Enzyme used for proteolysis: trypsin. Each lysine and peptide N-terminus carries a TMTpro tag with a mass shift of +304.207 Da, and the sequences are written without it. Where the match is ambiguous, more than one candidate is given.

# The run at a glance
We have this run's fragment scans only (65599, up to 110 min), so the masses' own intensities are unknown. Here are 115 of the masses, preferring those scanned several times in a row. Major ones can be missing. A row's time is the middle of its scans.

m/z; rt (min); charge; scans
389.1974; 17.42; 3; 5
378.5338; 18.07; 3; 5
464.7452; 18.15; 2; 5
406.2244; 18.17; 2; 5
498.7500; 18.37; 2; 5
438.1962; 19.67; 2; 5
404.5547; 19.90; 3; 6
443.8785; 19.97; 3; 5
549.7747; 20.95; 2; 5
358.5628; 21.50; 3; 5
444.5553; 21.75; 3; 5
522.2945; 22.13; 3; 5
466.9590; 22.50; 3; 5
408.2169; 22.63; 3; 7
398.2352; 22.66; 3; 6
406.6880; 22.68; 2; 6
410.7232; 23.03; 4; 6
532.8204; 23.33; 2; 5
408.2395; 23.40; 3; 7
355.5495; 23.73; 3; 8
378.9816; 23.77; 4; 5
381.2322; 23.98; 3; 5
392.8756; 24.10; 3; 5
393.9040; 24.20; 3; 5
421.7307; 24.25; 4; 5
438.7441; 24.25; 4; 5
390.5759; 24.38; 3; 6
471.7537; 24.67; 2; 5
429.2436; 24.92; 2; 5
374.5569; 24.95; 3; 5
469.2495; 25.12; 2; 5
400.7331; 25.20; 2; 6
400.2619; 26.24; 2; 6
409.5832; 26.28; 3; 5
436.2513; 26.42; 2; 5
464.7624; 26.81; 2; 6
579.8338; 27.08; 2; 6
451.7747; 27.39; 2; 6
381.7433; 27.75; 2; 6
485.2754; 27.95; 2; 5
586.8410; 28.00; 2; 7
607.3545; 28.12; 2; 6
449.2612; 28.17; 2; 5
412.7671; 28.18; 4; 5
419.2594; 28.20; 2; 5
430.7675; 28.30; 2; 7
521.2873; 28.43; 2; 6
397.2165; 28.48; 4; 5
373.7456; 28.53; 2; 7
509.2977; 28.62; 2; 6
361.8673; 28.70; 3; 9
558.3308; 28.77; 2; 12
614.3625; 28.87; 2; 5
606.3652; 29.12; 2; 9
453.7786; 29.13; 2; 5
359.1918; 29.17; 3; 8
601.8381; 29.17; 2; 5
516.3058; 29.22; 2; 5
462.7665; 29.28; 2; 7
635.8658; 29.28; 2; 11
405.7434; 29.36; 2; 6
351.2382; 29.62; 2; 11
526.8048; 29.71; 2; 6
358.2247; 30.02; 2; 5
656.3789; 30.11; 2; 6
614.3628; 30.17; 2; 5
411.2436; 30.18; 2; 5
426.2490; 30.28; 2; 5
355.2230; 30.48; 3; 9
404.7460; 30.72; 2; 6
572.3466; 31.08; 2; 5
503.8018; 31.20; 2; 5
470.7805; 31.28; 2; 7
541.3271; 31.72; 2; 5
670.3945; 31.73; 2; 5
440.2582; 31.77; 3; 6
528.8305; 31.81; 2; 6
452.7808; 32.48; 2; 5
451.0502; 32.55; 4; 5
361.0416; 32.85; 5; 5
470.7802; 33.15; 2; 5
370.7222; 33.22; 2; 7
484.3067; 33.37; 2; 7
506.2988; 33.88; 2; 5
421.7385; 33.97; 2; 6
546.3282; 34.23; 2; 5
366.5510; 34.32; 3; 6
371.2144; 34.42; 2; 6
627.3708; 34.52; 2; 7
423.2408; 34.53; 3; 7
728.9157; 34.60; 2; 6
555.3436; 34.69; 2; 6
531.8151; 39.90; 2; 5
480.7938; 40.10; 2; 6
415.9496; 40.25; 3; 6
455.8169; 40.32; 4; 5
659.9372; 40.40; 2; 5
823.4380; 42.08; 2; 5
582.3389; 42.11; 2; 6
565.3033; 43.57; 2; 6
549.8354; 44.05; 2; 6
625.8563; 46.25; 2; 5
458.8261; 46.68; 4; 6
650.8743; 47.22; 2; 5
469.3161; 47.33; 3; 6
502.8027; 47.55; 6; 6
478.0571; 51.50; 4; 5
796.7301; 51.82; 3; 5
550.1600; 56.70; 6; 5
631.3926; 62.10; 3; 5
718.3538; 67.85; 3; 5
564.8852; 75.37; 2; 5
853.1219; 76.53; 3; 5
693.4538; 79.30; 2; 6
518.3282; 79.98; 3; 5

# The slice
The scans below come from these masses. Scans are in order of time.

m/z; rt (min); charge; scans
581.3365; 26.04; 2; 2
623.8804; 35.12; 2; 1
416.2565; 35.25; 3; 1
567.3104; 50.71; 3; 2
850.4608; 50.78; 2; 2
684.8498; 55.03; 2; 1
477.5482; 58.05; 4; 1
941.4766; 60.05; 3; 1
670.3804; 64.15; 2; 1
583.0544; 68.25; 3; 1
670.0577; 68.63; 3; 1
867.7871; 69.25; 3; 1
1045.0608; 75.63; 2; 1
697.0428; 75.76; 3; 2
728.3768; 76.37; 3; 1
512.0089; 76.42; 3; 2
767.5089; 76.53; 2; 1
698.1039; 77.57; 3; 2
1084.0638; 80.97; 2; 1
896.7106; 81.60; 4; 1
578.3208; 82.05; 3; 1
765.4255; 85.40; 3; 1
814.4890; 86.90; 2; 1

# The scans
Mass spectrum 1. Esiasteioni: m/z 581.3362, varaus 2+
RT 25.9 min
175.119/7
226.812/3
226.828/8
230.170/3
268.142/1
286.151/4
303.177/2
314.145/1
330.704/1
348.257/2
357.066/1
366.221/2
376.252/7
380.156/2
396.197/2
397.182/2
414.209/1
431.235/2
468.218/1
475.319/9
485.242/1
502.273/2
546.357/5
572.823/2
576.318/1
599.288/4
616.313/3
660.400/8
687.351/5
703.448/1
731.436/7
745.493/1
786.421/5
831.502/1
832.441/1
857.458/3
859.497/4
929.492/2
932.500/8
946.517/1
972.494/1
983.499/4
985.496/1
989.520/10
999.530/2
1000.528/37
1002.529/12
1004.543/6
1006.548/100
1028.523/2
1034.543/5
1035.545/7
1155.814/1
Assignments: 475.319 b2, 660.400 b4, 175.119 y1, 731.436 b5, 376.252 b1, 687.351 y6, 546.357 b3, 786.421 y7, 859.497 b6, 286.151 y2-NH3, 599.288 y5-NH3, 616.313 y5, 502.273 y4, 572.823 parent-NH3(2+), 303.177 y2, 431.235 y3, 348.257 a1, 414.209 y3-NH3, 314.145 int. NAQ, 831.502 a6, 485.242 y4-NH3
Ranking:
1. AVANAQQR (confidence 0.99)

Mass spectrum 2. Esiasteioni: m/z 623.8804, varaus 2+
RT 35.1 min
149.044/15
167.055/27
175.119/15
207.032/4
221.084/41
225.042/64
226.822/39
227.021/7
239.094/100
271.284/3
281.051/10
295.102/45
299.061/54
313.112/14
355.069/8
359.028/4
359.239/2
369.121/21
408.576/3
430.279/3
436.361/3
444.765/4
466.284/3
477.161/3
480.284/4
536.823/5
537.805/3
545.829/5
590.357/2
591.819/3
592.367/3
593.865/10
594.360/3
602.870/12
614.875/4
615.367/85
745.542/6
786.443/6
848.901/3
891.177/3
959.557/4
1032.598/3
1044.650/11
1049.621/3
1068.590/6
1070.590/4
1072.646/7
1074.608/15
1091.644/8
Assignments: 615.367 parent-NH3(2+), 175.119 y1, 1044.650 a7, 1072.646 b7, 786.443 y7, 536.823 b7(2+), 480.284 b6(2+), 959.557 b6, 444.765 b5(2+), 614.875 parent-H2O(2+), 430.279 y4, 590.357 b2, 359.239 y3
Ranking:
1. REQVAALR (confidence 0.98)

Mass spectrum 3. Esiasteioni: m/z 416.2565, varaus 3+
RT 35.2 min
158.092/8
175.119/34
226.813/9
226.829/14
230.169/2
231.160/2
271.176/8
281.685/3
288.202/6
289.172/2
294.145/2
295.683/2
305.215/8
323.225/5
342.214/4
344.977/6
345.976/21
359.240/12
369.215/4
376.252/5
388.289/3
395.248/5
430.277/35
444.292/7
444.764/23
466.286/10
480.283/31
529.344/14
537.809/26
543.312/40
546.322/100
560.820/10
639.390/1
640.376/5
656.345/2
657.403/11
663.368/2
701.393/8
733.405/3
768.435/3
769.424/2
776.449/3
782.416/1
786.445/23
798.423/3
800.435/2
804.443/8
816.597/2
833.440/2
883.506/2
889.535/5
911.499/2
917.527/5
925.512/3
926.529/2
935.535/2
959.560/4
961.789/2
The same neutral mass as scan 2, at another charge and at about the same time. The peaks in common include that scan's b5(2+), b6, b6(2+), y1, y3, y4 and y7.
Assignments: 430.277 y4, 175.119 y1, 480.283 b6(2+), 444.764 b5(2+), 786.445 y7, 529.344 y5, 359.240 y3, 657.403 y6, 701.393 b3-NH3, 271.176 y2-NH3, 305.215 tag ion, 158.092 y1-NH3, 288.202 y2, 640.376 y6-NH3, 959.560 b6, 342.214 y3-NH3, 768.435 y7-H2O, 769.424 y7-NH3, 231.160 b1(2+), 295.683 b2(2+)
Ranking:
1. REQVAALR (confidence 0.99)

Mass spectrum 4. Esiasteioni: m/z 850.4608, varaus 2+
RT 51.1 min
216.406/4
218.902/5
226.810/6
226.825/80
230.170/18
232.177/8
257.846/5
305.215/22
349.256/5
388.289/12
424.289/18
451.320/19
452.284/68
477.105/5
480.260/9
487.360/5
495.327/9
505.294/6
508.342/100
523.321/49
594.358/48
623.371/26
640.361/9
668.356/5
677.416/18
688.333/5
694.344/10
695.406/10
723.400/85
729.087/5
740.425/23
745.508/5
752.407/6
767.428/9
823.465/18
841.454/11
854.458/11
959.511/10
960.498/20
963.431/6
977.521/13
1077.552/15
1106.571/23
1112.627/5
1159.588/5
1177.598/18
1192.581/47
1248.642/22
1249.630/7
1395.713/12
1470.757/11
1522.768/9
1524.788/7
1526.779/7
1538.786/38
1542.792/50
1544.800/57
Assignments: 508.342 y2, 723.400 b4, 452.284 b1, 523.321 b2, 594.358 b3, 1192.581 b8, 623.371 y3, 1106.571 y7, 1248.642 y9, 305.215 tag ion, 960.498 y6-NH3, 451.320 y1, 1177.598 y8, 424.289 a1, 1077.552 b7, 977.521 y6, 841.454 parent-H2O(2+), 695.406 a4, 959.511 y6-H2O, 495.327 a2, 480.260 y6-H2O(2+), 752.407 y4, 1159.588 y8-H2O
Ranking:
1. FAAEQPEN[Deamidated]GK (confidence 0.99)

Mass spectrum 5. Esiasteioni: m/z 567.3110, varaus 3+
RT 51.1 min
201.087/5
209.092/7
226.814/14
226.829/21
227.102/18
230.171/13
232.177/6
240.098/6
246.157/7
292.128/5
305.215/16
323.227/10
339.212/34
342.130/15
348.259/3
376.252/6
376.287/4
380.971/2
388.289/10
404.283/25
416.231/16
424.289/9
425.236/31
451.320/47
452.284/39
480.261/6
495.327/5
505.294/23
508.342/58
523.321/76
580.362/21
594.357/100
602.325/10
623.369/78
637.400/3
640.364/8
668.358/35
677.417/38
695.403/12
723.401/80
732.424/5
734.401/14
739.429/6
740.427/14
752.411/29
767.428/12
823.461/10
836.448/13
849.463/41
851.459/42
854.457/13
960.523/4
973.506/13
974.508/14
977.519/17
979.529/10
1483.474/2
Same neutral mass as scan 4, at another charge and at about the same time. Shared peaks include that scan's b2, b3, b4, y1, y2, y3, y4 and y6.
Assignments: 594.357 b3, 723.401 b4, 623.369 y3, 523.321 b2, 508.342 y2, 451.320 y1, 851.459 b5, 849.463 y5, 452.284 b1, 425.236 y5(2+), 752.411 y4, 227.102 int. PE, 977.519 y6, 416.231 y5-H2O(2+), 305.215 tag ion, 342.130 int. PEN[Deamidated], 734.401 y4-H2O, 695.403 a4, 823.461 a5, 424.289 a1, 209.092 int. PE-H2O, 480.261 y6-H2O(2+), 201.087 int. AE, 495.327 a2
Ranking:
1. FAAEQPEN[Deamidated]GK (confidence 0.99)

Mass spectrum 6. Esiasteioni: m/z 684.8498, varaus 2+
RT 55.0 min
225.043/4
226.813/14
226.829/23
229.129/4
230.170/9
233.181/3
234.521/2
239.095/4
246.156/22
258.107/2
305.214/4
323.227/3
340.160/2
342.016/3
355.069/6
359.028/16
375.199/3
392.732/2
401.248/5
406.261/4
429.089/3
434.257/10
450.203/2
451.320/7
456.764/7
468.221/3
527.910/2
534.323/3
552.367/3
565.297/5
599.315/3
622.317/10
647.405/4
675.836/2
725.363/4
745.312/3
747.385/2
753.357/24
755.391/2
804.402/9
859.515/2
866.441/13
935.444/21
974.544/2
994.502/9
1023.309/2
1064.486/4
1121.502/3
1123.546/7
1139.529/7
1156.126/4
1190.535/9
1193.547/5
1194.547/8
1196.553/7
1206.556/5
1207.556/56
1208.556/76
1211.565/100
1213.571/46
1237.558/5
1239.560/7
Assignments: 753.357 b4, 246.156 y2, 935.444 y8, 866.441 b5, 622.317 b3, 434.257 b1, 804.402 y7, 994.502 b6, 1123.546 b7, 565.297 b2, 406.261 a1, 305.214 tag ion, 725.363 a4, 229.129 y2-NH3, 468.221 y8(2+), 375.199 y3, 599.315 y5-NH3, 747.385 y6
Ranking:
1. EMGMLQEAR (confidence 0.99)

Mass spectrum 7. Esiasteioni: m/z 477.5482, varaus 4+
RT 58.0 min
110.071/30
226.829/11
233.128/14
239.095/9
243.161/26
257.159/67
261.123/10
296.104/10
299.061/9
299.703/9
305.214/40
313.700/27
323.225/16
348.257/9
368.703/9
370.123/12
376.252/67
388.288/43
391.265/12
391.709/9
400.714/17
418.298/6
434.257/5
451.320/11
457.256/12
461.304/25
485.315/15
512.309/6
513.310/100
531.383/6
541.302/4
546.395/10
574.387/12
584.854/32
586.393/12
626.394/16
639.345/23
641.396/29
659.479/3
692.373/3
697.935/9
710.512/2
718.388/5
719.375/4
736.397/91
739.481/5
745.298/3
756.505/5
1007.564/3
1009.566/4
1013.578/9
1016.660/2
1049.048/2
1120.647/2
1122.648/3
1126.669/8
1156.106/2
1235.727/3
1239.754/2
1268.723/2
Assignments: 513.310 b2, 736.397 y6, 376.252 b1, 257.159 b2(2+), 305.214 tag ion, 584.854 y7(2+), 110.071 imm(H), 641.396 y8(2+), 313.700 b3(2+), 639.345 y5, 626.394 b3, 485.315 a2, 233.128 int. PY-CO, 391.265 b5(3+), 586.393 b5(2+), 261.123 int. PY, 546.395 int. LK, 368.703 y6(2+), 348.257 a1, 697.935 y9(2+), 739.481 b4, 718.388 y6-H2O, 719.375 y6-NH3, 659.479 int. LLK
Ranking:
1. AHLLKPYLTSR (confidence 0.99)

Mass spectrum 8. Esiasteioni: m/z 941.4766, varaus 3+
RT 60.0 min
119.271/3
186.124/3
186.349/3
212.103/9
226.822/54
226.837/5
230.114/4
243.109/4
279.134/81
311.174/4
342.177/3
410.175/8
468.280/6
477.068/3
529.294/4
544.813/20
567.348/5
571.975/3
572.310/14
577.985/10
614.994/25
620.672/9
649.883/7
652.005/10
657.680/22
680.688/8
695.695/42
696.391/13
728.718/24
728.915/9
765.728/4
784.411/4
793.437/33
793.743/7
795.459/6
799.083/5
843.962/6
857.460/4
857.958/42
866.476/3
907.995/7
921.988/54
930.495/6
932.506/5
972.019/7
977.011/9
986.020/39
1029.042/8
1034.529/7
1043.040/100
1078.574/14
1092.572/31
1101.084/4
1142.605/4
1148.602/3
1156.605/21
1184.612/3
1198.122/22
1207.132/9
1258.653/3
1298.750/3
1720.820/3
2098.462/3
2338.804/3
Assignments: 1043.040 b15(2+), 279.134 y2, 921.988 b13(2+), 857.958 b12(2+), 986.020 b14(2+), 793.437 b11(2+), 1092.572 b16(2+), 1198.122 b18-H2O(2+), 1156.605 b17(2+), 544.813 b6(2+), 696.391 b3, 728.915 b10(2+), 1207.132 b18(2+), 212.103 int. QT-H2O, 977.011 b14-H2O(2+), 410.175 y3, 1034.529 b15-NH3(2+), 649.883 b8(2+), 795.459 b4, 468.280 b1, 567.348 b2, 243.109 int. QN, 230.114 int. QT, 1298.750 b8, 342.177 int. QNV
Ranking:
1. YVEVHRPLSAEEQQNVQTMPY (confidence 0.99)

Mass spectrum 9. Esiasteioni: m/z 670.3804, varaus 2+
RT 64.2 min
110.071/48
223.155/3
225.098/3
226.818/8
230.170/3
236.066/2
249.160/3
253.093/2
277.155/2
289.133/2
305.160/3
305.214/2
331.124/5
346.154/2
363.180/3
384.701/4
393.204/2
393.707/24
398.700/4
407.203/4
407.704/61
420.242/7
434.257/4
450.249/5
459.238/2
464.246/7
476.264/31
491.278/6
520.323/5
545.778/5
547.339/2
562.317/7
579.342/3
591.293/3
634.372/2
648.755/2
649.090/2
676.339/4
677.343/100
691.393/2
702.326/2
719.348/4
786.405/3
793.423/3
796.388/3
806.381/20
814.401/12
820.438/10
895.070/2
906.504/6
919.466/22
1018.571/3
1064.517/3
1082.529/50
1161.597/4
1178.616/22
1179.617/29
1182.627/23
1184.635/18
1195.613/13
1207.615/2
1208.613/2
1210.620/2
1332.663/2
Assignments: 820.438 b5, 906.504 y8, 520.323 y4, 434.257 b1, 793.423 y7, 1018.571 b7, 305.160 y2-NH3, 691.393 b4, 305.214 tag ion, 634.372 b3, 547.339 b2
Ranking:
1. ELSGEVVFR (confidence 0.90)
Another precursor seems to contribute: DAADHIYLSQDLGMR, 3+, precursor 670.34. Ions: 363.180 y3, 476.264 y4, 491.278 b2, 562.317 b3, 591.293 y5, 677.343 b4, 719.348 y6, 806.381 y7, 814.401 b5, 919.466 y8, 1082.529 y9, 1195.613 y10, 1332.663 y11

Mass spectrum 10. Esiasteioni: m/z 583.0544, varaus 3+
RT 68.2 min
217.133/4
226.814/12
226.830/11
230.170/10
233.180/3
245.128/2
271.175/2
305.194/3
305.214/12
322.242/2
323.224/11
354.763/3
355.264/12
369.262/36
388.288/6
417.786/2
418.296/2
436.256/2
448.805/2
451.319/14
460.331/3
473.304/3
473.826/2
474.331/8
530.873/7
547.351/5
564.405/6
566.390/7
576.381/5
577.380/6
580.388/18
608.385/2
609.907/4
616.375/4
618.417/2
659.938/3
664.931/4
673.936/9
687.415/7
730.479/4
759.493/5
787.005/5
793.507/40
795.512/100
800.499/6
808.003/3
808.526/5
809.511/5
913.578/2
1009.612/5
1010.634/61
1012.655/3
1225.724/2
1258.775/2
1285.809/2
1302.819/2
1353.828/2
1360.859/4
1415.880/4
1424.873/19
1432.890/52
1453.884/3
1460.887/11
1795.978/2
Assignments: 1010.634 y9, 369.262 b1(2+), 305.214 tag ion, 673.936 b7(2+), 474.331 b3(2+), 566.390 b5(2+), 687.415 y6, 530.873 b4(2+), 800.499 y7, 577.380 parent-NH3(3+), 609.907 b6(2+), 616.375 y5, 664.931 b7-H2O(2+), 730.479 b8(2+), 913.578 y8, 417.786 b2(2+), 271.175 y2-NH3
Ranking:
1. KPLIASQLIR (confidence 0.99)

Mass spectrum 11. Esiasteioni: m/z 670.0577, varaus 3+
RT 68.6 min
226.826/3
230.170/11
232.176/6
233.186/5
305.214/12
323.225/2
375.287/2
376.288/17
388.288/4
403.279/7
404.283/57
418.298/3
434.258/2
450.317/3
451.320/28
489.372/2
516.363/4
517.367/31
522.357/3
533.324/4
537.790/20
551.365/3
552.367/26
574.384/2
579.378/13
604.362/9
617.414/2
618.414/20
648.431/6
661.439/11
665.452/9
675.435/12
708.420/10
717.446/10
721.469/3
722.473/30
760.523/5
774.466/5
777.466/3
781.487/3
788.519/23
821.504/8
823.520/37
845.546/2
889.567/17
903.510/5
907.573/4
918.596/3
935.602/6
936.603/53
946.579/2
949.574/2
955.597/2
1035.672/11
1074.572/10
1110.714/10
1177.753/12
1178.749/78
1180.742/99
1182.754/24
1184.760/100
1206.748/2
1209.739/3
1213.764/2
Assignments: 451.320 y1, 579.378 y3, 305.214 tag ion, 717.446 b4, 1074.572 b8, 708.420 y4, 604.362 b3, 821.504 y5, 903.510 b6, 774.466 b5, 533.324 b2, 522.357 y2, 434.258 b1
Ranking:
1. EVALGENGIIEGAK (confidence 0.90)

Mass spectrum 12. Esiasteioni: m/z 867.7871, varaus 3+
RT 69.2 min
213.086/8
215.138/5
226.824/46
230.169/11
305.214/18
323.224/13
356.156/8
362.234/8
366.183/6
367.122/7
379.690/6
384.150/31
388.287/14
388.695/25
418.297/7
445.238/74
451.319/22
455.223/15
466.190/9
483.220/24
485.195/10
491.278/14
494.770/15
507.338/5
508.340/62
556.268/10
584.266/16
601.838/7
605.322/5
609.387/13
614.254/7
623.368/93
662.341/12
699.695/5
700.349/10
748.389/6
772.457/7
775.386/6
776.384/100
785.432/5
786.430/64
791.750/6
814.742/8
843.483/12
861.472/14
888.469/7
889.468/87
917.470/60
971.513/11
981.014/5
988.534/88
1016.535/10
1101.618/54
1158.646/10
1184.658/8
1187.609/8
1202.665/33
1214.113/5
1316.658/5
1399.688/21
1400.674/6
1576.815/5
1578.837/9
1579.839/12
Assignments: 776.384 b5, 623.368 y3, 988.534 b7, 889.468 b6, 786.430 y4, 508.340 y2, 917.470 y5, 1101.618 b8, 1202.665 b9, 384.150 int. PDGN, 483.220 int. PDGNV, 451.319 y1, 1399.688 y10, 305.214 tag ion, 861.472 a6, 491.278 b2, 662.341 b4, 971.513 b7-NH3, 700.349 y10(2+), 1016.535 y6, 1187.609 y8, 213.086 int. PD, 1184.658 b9-H2O, 362.234 b1, 748.389 a5, 605.322 b3, 215.138 int. IT
Ranking:
1. GENGNLVITPDGNVMYN[Deamidated]GK (confidence 0.99)

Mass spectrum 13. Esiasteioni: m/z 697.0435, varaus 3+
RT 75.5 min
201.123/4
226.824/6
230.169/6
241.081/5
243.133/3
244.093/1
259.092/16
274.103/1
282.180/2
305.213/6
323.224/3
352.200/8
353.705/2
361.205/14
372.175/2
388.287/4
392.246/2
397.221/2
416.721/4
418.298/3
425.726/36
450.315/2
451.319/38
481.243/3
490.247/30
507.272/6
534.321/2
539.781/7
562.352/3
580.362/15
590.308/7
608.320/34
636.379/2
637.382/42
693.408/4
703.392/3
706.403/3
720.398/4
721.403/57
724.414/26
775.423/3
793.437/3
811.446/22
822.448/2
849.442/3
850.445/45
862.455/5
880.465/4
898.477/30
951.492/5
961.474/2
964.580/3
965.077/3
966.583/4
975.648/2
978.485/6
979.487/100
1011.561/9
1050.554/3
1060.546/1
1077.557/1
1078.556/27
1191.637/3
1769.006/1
Assignments: 979.487 b6, 721.403 b4, 850.445 b5, 637.382 y3, 451.319 y1, 608.320 b3, 898.477 y6, 1078.556 b7, 724.414 y4, 811.446 y5, 259.092 int. EE, 580.362 y2, 1011.561 y7, 590.308 b3-H2O, 507.272 b2, 305.213 tag ion, 951.492 a6, 241.081 int. EE-H2O, 693.408 a4, 201.123 int. LS, 880.465 y6-H2O, 703.392 b4-H2O, 243.133 int. LE, 849.442 y13(2+), 562.352 y2-H2O, 1050.554 a7, 1191.637 b8, 793.437 y5-H2O, 706.403 y4-H2O, 961.474 b6-H2O, 822.448 a5, 397.221 y5-H2O(2+), 353.705 y4-H2O(2+), 392.246 b1, 372.175 int. LEE, 1060.546 b7-H2O, 274.103 int. SGE
Ranking:
1. SDTLEEVLSSSGEK (confidence 0.99)

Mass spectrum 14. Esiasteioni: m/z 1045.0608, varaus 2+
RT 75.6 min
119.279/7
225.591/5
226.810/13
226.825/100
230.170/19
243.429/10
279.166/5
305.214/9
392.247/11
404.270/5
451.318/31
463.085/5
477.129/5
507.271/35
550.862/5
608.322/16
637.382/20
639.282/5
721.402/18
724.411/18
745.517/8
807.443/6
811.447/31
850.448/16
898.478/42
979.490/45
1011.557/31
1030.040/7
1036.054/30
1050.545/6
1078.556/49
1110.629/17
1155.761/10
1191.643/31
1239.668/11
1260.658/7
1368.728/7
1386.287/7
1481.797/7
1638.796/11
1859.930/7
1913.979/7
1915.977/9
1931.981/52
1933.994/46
The same neutral mass as scan 13, at another charge and at about the same time. The peaks in common include that scan's b7, b8, y1, y3, y4, y5, y6 and y7.
Assignments: 1078.556 b7, 979.490 b6, 898.478 y6, 507.271 b2, 1011.557 y7, 451.318 y1, 1191.643 b8, 811.447 y5, 1036.054 parent-H2O(2+), 637.382 y3, 724.411 y4, 721.402 b4, 1110.629 y8, 608.322 b3, 850.448 b5, 392.247 b1, 1239.668 y9, 1638.796 b13, 305.214 tag ion, 1260.658 b9-H2O, 1481.797 y11, 1368.728 y10
Ranking:
1. SDTLEEVLSSSGEK (confidence 0.99)

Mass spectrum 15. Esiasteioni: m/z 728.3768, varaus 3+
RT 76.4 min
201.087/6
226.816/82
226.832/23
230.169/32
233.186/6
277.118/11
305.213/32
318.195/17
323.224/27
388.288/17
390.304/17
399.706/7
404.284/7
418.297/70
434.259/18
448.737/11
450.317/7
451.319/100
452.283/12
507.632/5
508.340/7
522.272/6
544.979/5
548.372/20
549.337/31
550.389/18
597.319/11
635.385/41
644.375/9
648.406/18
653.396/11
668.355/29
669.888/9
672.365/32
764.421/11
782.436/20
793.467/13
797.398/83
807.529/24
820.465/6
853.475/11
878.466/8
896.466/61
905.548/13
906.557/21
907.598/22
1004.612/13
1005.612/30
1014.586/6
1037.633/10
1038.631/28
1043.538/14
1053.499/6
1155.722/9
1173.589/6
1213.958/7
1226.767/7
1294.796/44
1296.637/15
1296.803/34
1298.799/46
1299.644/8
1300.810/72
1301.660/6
Assignments: 451.319 y1, 797.398 b4, 896.466 b5, 635.385 y2-H2O, 305.213 tag ion, 668.355 b3, 782.436 y3, 434.259 b1, 1043.538 b6, 853.475 y4, 597.319 b2, 653.396 y2, 764.421 y3-H2O, 878.466 b5-H2O
Ranking:
1. EYAEVFEGTAEW[Oxidation]K (confidence 0.90)

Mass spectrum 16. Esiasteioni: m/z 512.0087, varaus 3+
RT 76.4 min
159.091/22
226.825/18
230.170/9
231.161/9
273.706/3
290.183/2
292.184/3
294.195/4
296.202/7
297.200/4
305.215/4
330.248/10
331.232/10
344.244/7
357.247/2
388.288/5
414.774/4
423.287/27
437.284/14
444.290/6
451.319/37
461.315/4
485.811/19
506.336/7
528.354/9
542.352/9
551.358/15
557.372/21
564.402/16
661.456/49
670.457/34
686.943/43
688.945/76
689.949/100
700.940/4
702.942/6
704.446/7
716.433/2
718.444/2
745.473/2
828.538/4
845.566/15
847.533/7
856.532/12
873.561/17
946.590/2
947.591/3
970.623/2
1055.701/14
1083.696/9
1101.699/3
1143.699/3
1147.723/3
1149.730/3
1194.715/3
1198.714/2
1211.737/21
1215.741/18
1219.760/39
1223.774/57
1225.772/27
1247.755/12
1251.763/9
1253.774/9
Assignments: 661.456 y3, 451.319 y1, 670.457 b3-NH3, 159.091 imm(W), 557.372 b2-NH3, 485.811 b5(2+), 873.561 b4, 564.402 y2, 845.566 a4, 1055.701 a6, 437.284 b4(2+), 856.532 b4-NH3, 331.232 y3(2+), 1083.696 b6, 542.352 b6(2+), 231.161 b1(2+), 847.533 y4, 344.244 b3(2+), 506.336 parent-NH3(3+), 461.315 b1, 305.215 tag ion, 970.623 b5
Ranking:
1. RLLWPIK (confidence 0.99)

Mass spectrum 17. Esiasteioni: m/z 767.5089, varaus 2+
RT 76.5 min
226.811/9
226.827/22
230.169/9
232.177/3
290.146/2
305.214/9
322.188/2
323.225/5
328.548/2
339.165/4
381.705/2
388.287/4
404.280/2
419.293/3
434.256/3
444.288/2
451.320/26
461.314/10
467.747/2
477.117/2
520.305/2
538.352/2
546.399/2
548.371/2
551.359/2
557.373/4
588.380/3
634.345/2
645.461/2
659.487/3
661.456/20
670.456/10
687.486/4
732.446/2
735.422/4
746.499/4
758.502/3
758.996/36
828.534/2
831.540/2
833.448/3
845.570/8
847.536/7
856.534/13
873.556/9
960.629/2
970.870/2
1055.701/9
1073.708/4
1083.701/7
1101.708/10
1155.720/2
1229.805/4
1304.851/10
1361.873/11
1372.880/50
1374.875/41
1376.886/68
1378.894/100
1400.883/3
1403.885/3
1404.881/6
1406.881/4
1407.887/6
Same neutral mass as scan 16, in a different charge state and at about the same time. The peaks in common include scan 16's b1, b4, b6, y1, y3 and y4.
Assignments: 758.996 parent-NH3(2+), 451.320 y1, 661.456 y3, 856.534 b4-NH3, 670.456 b3-NH3, 461.314 b1, 873.556 b4, 305.214 tag ion, 1055.701 a6, 845.570 a4, 1083.701 b6, 847.536 y4, 687.486 b3, 557.373 b2-NH3, 1073.708 y6, 659.487 a3, 758.502 parent-H2O(2+), 960.629 y5, 546.399 a2
Ranking:
1. RLLWPIK (confidence 0.98)

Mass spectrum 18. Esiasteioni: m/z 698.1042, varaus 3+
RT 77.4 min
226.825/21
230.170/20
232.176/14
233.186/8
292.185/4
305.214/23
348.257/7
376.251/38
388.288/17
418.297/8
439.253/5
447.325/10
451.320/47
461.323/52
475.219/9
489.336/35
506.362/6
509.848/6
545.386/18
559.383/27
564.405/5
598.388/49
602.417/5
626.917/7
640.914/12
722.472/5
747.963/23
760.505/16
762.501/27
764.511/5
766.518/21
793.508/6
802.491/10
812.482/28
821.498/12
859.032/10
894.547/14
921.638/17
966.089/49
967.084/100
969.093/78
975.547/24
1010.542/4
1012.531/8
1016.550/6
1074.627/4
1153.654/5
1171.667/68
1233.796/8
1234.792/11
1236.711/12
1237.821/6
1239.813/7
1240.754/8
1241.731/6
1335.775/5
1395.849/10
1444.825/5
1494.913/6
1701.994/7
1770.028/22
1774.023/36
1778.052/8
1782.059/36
Assignments: 1171.667 y7, 461.323 b3(2+), 598.388 y2, 451.320 y1, 376.251 b1, 489.336 b2, 812.482 y4, 559.383 b5(2+), 975.547 y5, 305.214 tag ion, 747.963 b8(2+), 921.638 b3, 640.914 b6(2+), 821.498 b9(2+), 802.491 y8(2+), 1395.849 b7, 859.032 y9(2+), 475.219 int. PVYD, 348.257 a1, 1494.913 b8, 509.848 b4(2+), 1153.654 y7-H2O
Ranking:
1. AIKPVYDVFK (confidence 0.99)

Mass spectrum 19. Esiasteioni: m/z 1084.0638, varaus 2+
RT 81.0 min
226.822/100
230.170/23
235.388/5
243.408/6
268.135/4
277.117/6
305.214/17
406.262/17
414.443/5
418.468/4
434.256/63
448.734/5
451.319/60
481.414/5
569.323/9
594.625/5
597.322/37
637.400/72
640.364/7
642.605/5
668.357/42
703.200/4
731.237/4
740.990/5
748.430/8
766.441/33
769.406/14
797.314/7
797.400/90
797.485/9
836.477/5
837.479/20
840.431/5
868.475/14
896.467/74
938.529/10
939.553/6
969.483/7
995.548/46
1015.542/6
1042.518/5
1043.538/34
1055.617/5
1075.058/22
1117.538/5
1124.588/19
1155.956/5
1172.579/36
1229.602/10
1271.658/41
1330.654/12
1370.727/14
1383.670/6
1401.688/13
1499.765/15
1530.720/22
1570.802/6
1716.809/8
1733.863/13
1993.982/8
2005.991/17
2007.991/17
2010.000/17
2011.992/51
Relative to scan 15, the neutral mass is about 16.00 Da lighter. The peaks in common include that scan's b1, b2, b3, b4, b5, b6 and y1. Shifted by that mass: scan 15's y2 to 637.400, y3 to 766.441, y4 to 837.479.
Assignments: 797.400 b4, 896.467 b5, 637.400 y2, 434.256 b1, 451.319 y1, 995.548 y6, 668.357 b3, 1271.658 y8, 597.322 b2, 1172.579 b7, 1043.538 b6, 766.441 y3, 1075.058 parent-H2O(2+), 1530.720 b11, 837.479 y4, 1124.588 y7, 305.214 tag ion, 406.262 a1, 1499.765 y10, 1370.727 y9, 769.406 a4, 868.475 a5, 1733.863 y12, 1401.688 b10, 1330.654 b9, 938.529 y5, 1229.602 b8, 569.323 a2, 748.430 y3-H2O, 1716.809 b12, 640.364 a3, 1383.670 b10-H2O, 277.117 int. FE, 1570.802 y11, 1015.542 a6
Ranking:
1. EYAEVFEGTAEWK (confidence 0.99)

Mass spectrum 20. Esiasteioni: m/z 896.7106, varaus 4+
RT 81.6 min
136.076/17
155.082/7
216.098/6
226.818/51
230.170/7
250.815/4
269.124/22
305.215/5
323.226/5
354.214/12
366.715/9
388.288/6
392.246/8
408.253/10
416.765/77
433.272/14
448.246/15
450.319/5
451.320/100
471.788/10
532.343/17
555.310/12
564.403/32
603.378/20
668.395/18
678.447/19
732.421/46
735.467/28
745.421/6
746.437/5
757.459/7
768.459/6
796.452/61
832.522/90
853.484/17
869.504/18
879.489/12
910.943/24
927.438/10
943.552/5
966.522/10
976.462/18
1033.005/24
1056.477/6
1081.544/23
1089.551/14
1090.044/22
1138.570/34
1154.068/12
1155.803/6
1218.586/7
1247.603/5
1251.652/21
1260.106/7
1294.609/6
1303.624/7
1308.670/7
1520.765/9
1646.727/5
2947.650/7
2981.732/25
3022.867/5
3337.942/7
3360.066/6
Assignments: 451.320 y1, 832.522 y5, 416.765 y5(2+), 732.421 b4, 1138.570 b8, 564.403 y2, 735.467 y4, 910.943 b14(2+), 1033.005 b16(2+), 1081.544 b7, 269.124 int. PGN, 1090.044 b17(2+) isotope, 1251.652 b9, 603.378 b3, 678.447 y3, 976.462 b15(2+), 532.343 b2, 136.076 imm(Y), 433.272 b1, 1089.551 b17(2+), 1154.068 b18(2+), 408.253 y5-NH3(2+), 966.522 b6, 1520.765 b12, 1218.586 b19(2+), 155.082 int. GP, 1260.106 b20-H2O(2+), 1308.670 b10, 1303.624 b21-H2O(2+), 216.098 int. SQ, 305.215 tag ion, 943.552 y6-NH3
Ranking:
1. QVAEYADGIGPDYHMLIEETSQPGNIK (confidence 0.99)

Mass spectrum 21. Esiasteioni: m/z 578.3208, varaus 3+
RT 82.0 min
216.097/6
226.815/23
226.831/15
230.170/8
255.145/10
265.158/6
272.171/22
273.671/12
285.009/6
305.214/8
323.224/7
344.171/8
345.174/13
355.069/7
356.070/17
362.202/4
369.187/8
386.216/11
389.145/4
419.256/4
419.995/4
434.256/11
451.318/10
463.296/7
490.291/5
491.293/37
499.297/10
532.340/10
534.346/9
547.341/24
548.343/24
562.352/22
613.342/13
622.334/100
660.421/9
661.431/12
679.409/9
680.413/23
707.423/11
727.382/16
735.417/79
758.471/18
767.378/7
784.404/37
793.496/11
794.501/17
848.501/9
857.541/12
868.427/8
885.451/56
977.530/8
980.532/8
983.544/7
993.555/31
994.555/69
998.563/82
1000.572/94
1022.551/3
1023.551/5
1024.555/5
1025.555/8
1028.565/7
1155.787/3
Assignments: 622.334 b2, 735.417 b3, 885.451 y8, 784.404 y7, 491.293 b1, 272.171 y2, 727.382 y6, 613.342 y5, 386.216 y3, 707.423 a3, 499.297 y4, 255.145 y2-NH3, 848.501 b4, 305.214 tag ion, 868.427 y8-NH3, 369.187 y3-NH3, 980.532 y9-H2O, 767.378 y7-NH3, 463.296 a1
Ranking:
1. WMLITGNNLNPR (confidence 0.50)
2. WMLLTGNNLNPR (confidence 0.50)

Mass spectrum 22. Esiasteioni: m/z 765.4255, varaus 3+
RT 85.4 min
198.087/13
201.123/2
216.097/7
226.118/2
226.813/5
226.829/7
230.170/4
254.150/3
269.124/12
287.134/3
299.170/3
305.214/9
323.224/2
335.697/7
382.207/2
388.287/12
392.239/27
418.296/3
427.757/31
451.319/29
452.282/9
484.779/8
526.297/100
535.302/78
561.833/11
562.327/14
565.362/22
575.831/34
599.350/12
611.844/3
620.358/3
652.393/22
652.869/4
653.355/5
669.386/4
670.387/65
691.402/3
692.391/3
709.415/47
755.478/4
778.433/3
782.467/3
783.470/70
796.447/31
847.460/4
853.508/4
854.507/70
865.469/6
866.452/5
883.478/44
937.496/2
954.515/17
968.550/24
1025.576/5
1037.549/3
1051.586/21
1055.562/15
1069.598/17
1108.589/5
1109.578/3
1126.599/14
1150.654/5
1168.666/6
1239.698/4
Assignments: 783.470 b4, 854.507 b5, 670.387 b3, 709.415 y4, 883.478 y6, 796.447 y5, 451.319 y1, 968.550 b6, 652.393 y3, 565.362 y2, 1051.586 b7-H2O, 1069.598 b7, 954.515 y7, 1055.562 y8, 1126.599 y9, 198.087 int. NT-H2O, 269.124 int. ANT-H2O, 599.350 b2, 305.214 tag ion, 452.282 b1, 216.097 int. NT, 865.469 y6-H2O, 1168.666 b8, 866.452 y6-NH3, 1108.589 y9-H2O, 1150.654 b8-H2O, 1239.698 b9, 755.478 a4, 778.433 y5-H2O, 692.391 y4-NH3, 287.134 int. ANT, 1109.578 y9-NH3, 299.170 int. LAN, 691.402 y4-H2O, 1037.549 y8-H2O, 201.123 int. TV, 937.496 y7-NH3
Ranking:
1. FFALANTVATASSGSNK (confidence 0.99)

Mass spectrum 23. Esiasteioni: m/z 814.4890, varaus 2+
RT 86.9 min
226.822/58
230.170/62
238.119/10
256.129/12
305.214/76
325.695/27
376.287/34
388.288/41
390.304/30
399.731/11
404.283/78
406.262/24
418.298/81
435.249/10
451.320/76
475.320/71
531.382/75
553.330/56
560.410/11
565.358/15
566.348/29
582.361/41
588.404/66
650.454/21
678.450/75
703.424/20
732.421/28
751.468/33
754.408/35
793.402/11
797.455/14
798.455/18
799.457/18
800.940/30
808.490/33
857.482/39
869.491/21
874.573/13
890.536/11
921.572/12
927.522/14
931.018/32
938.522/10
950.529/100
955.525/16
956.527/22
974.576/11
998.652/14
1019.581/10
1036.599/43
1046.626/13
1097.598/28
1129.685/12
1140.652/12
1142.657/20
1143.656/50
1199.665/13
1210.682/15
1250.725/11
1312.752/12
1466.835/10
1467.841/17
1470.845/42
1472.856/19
Assignments: 950.529 y6, 418.298 b1, 305.214 tag ion, 451.320 y1, 678.450 b3, 531.382 b2, 582.361 y2, 754.408 y4, 390.304 a1, 1097.598 y7, 650.454 a3, 1210.682 y8, 874.573 b5, 1046.626 b7
Ranking:
1. LLFPVGDMK (confidence 0.99)
Another precursor seems to contribute: VALYGIDYLMKDK, 3+, precursor 814.48. Ions: 475.320 b2, 566.348 y2, 588.404 b3, 751.468 b4, 808.490 b5, 921.572 b6, 998.652 y3, 1036.599 b7, 1129.685 y4, 1199.665 b8, 1312.752 b9

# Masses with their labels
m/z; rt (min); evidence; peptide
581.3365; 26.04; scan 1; AVANAQQR
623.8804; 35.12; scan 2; REQVAALR
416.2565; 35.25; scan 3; REQVAALR
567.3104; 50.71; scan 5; FAAEQPEN[Deamidated]GK
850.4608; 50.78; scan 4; FAAEQPEN[Deamidated]GK
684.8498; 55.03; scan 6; EMGMLQEAR
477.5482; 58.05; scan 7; AHLLKPYLTSR
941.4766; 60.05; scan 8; YVEVHRPLSAEEQQNVQTMPY
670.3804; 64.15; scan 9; ELSGEVVFR
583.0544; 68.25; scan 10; KPLIASQLIR
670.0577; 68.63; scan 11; EVALGENGIIEGAK
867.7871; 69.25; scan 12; GENGNLVITPDGNVMYN[Deamidated]GK
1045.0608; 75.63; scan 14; SDTLEEVLSSSGEK
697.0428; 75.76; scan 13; SDTLEEVLSSSGEK
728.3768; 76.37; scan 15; EYAEVFEGTAEW[Oxidation]K
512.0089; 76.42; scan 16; RLLWPIK
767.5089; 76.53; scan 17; RLLWPIK
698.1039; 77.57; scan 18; AIKPVYDVFK
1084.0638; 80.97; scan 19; EYAEVFEGTAEWK
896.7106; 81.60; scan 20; QVAEYADGIGPDYHMLIEETSQPGNIK
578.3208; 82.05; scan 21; WMLITGNNLNPR (I or L uncertain)
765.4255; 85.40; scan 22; FFALANTVATASSGSNK
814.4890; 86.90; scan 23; LLFPVGDMK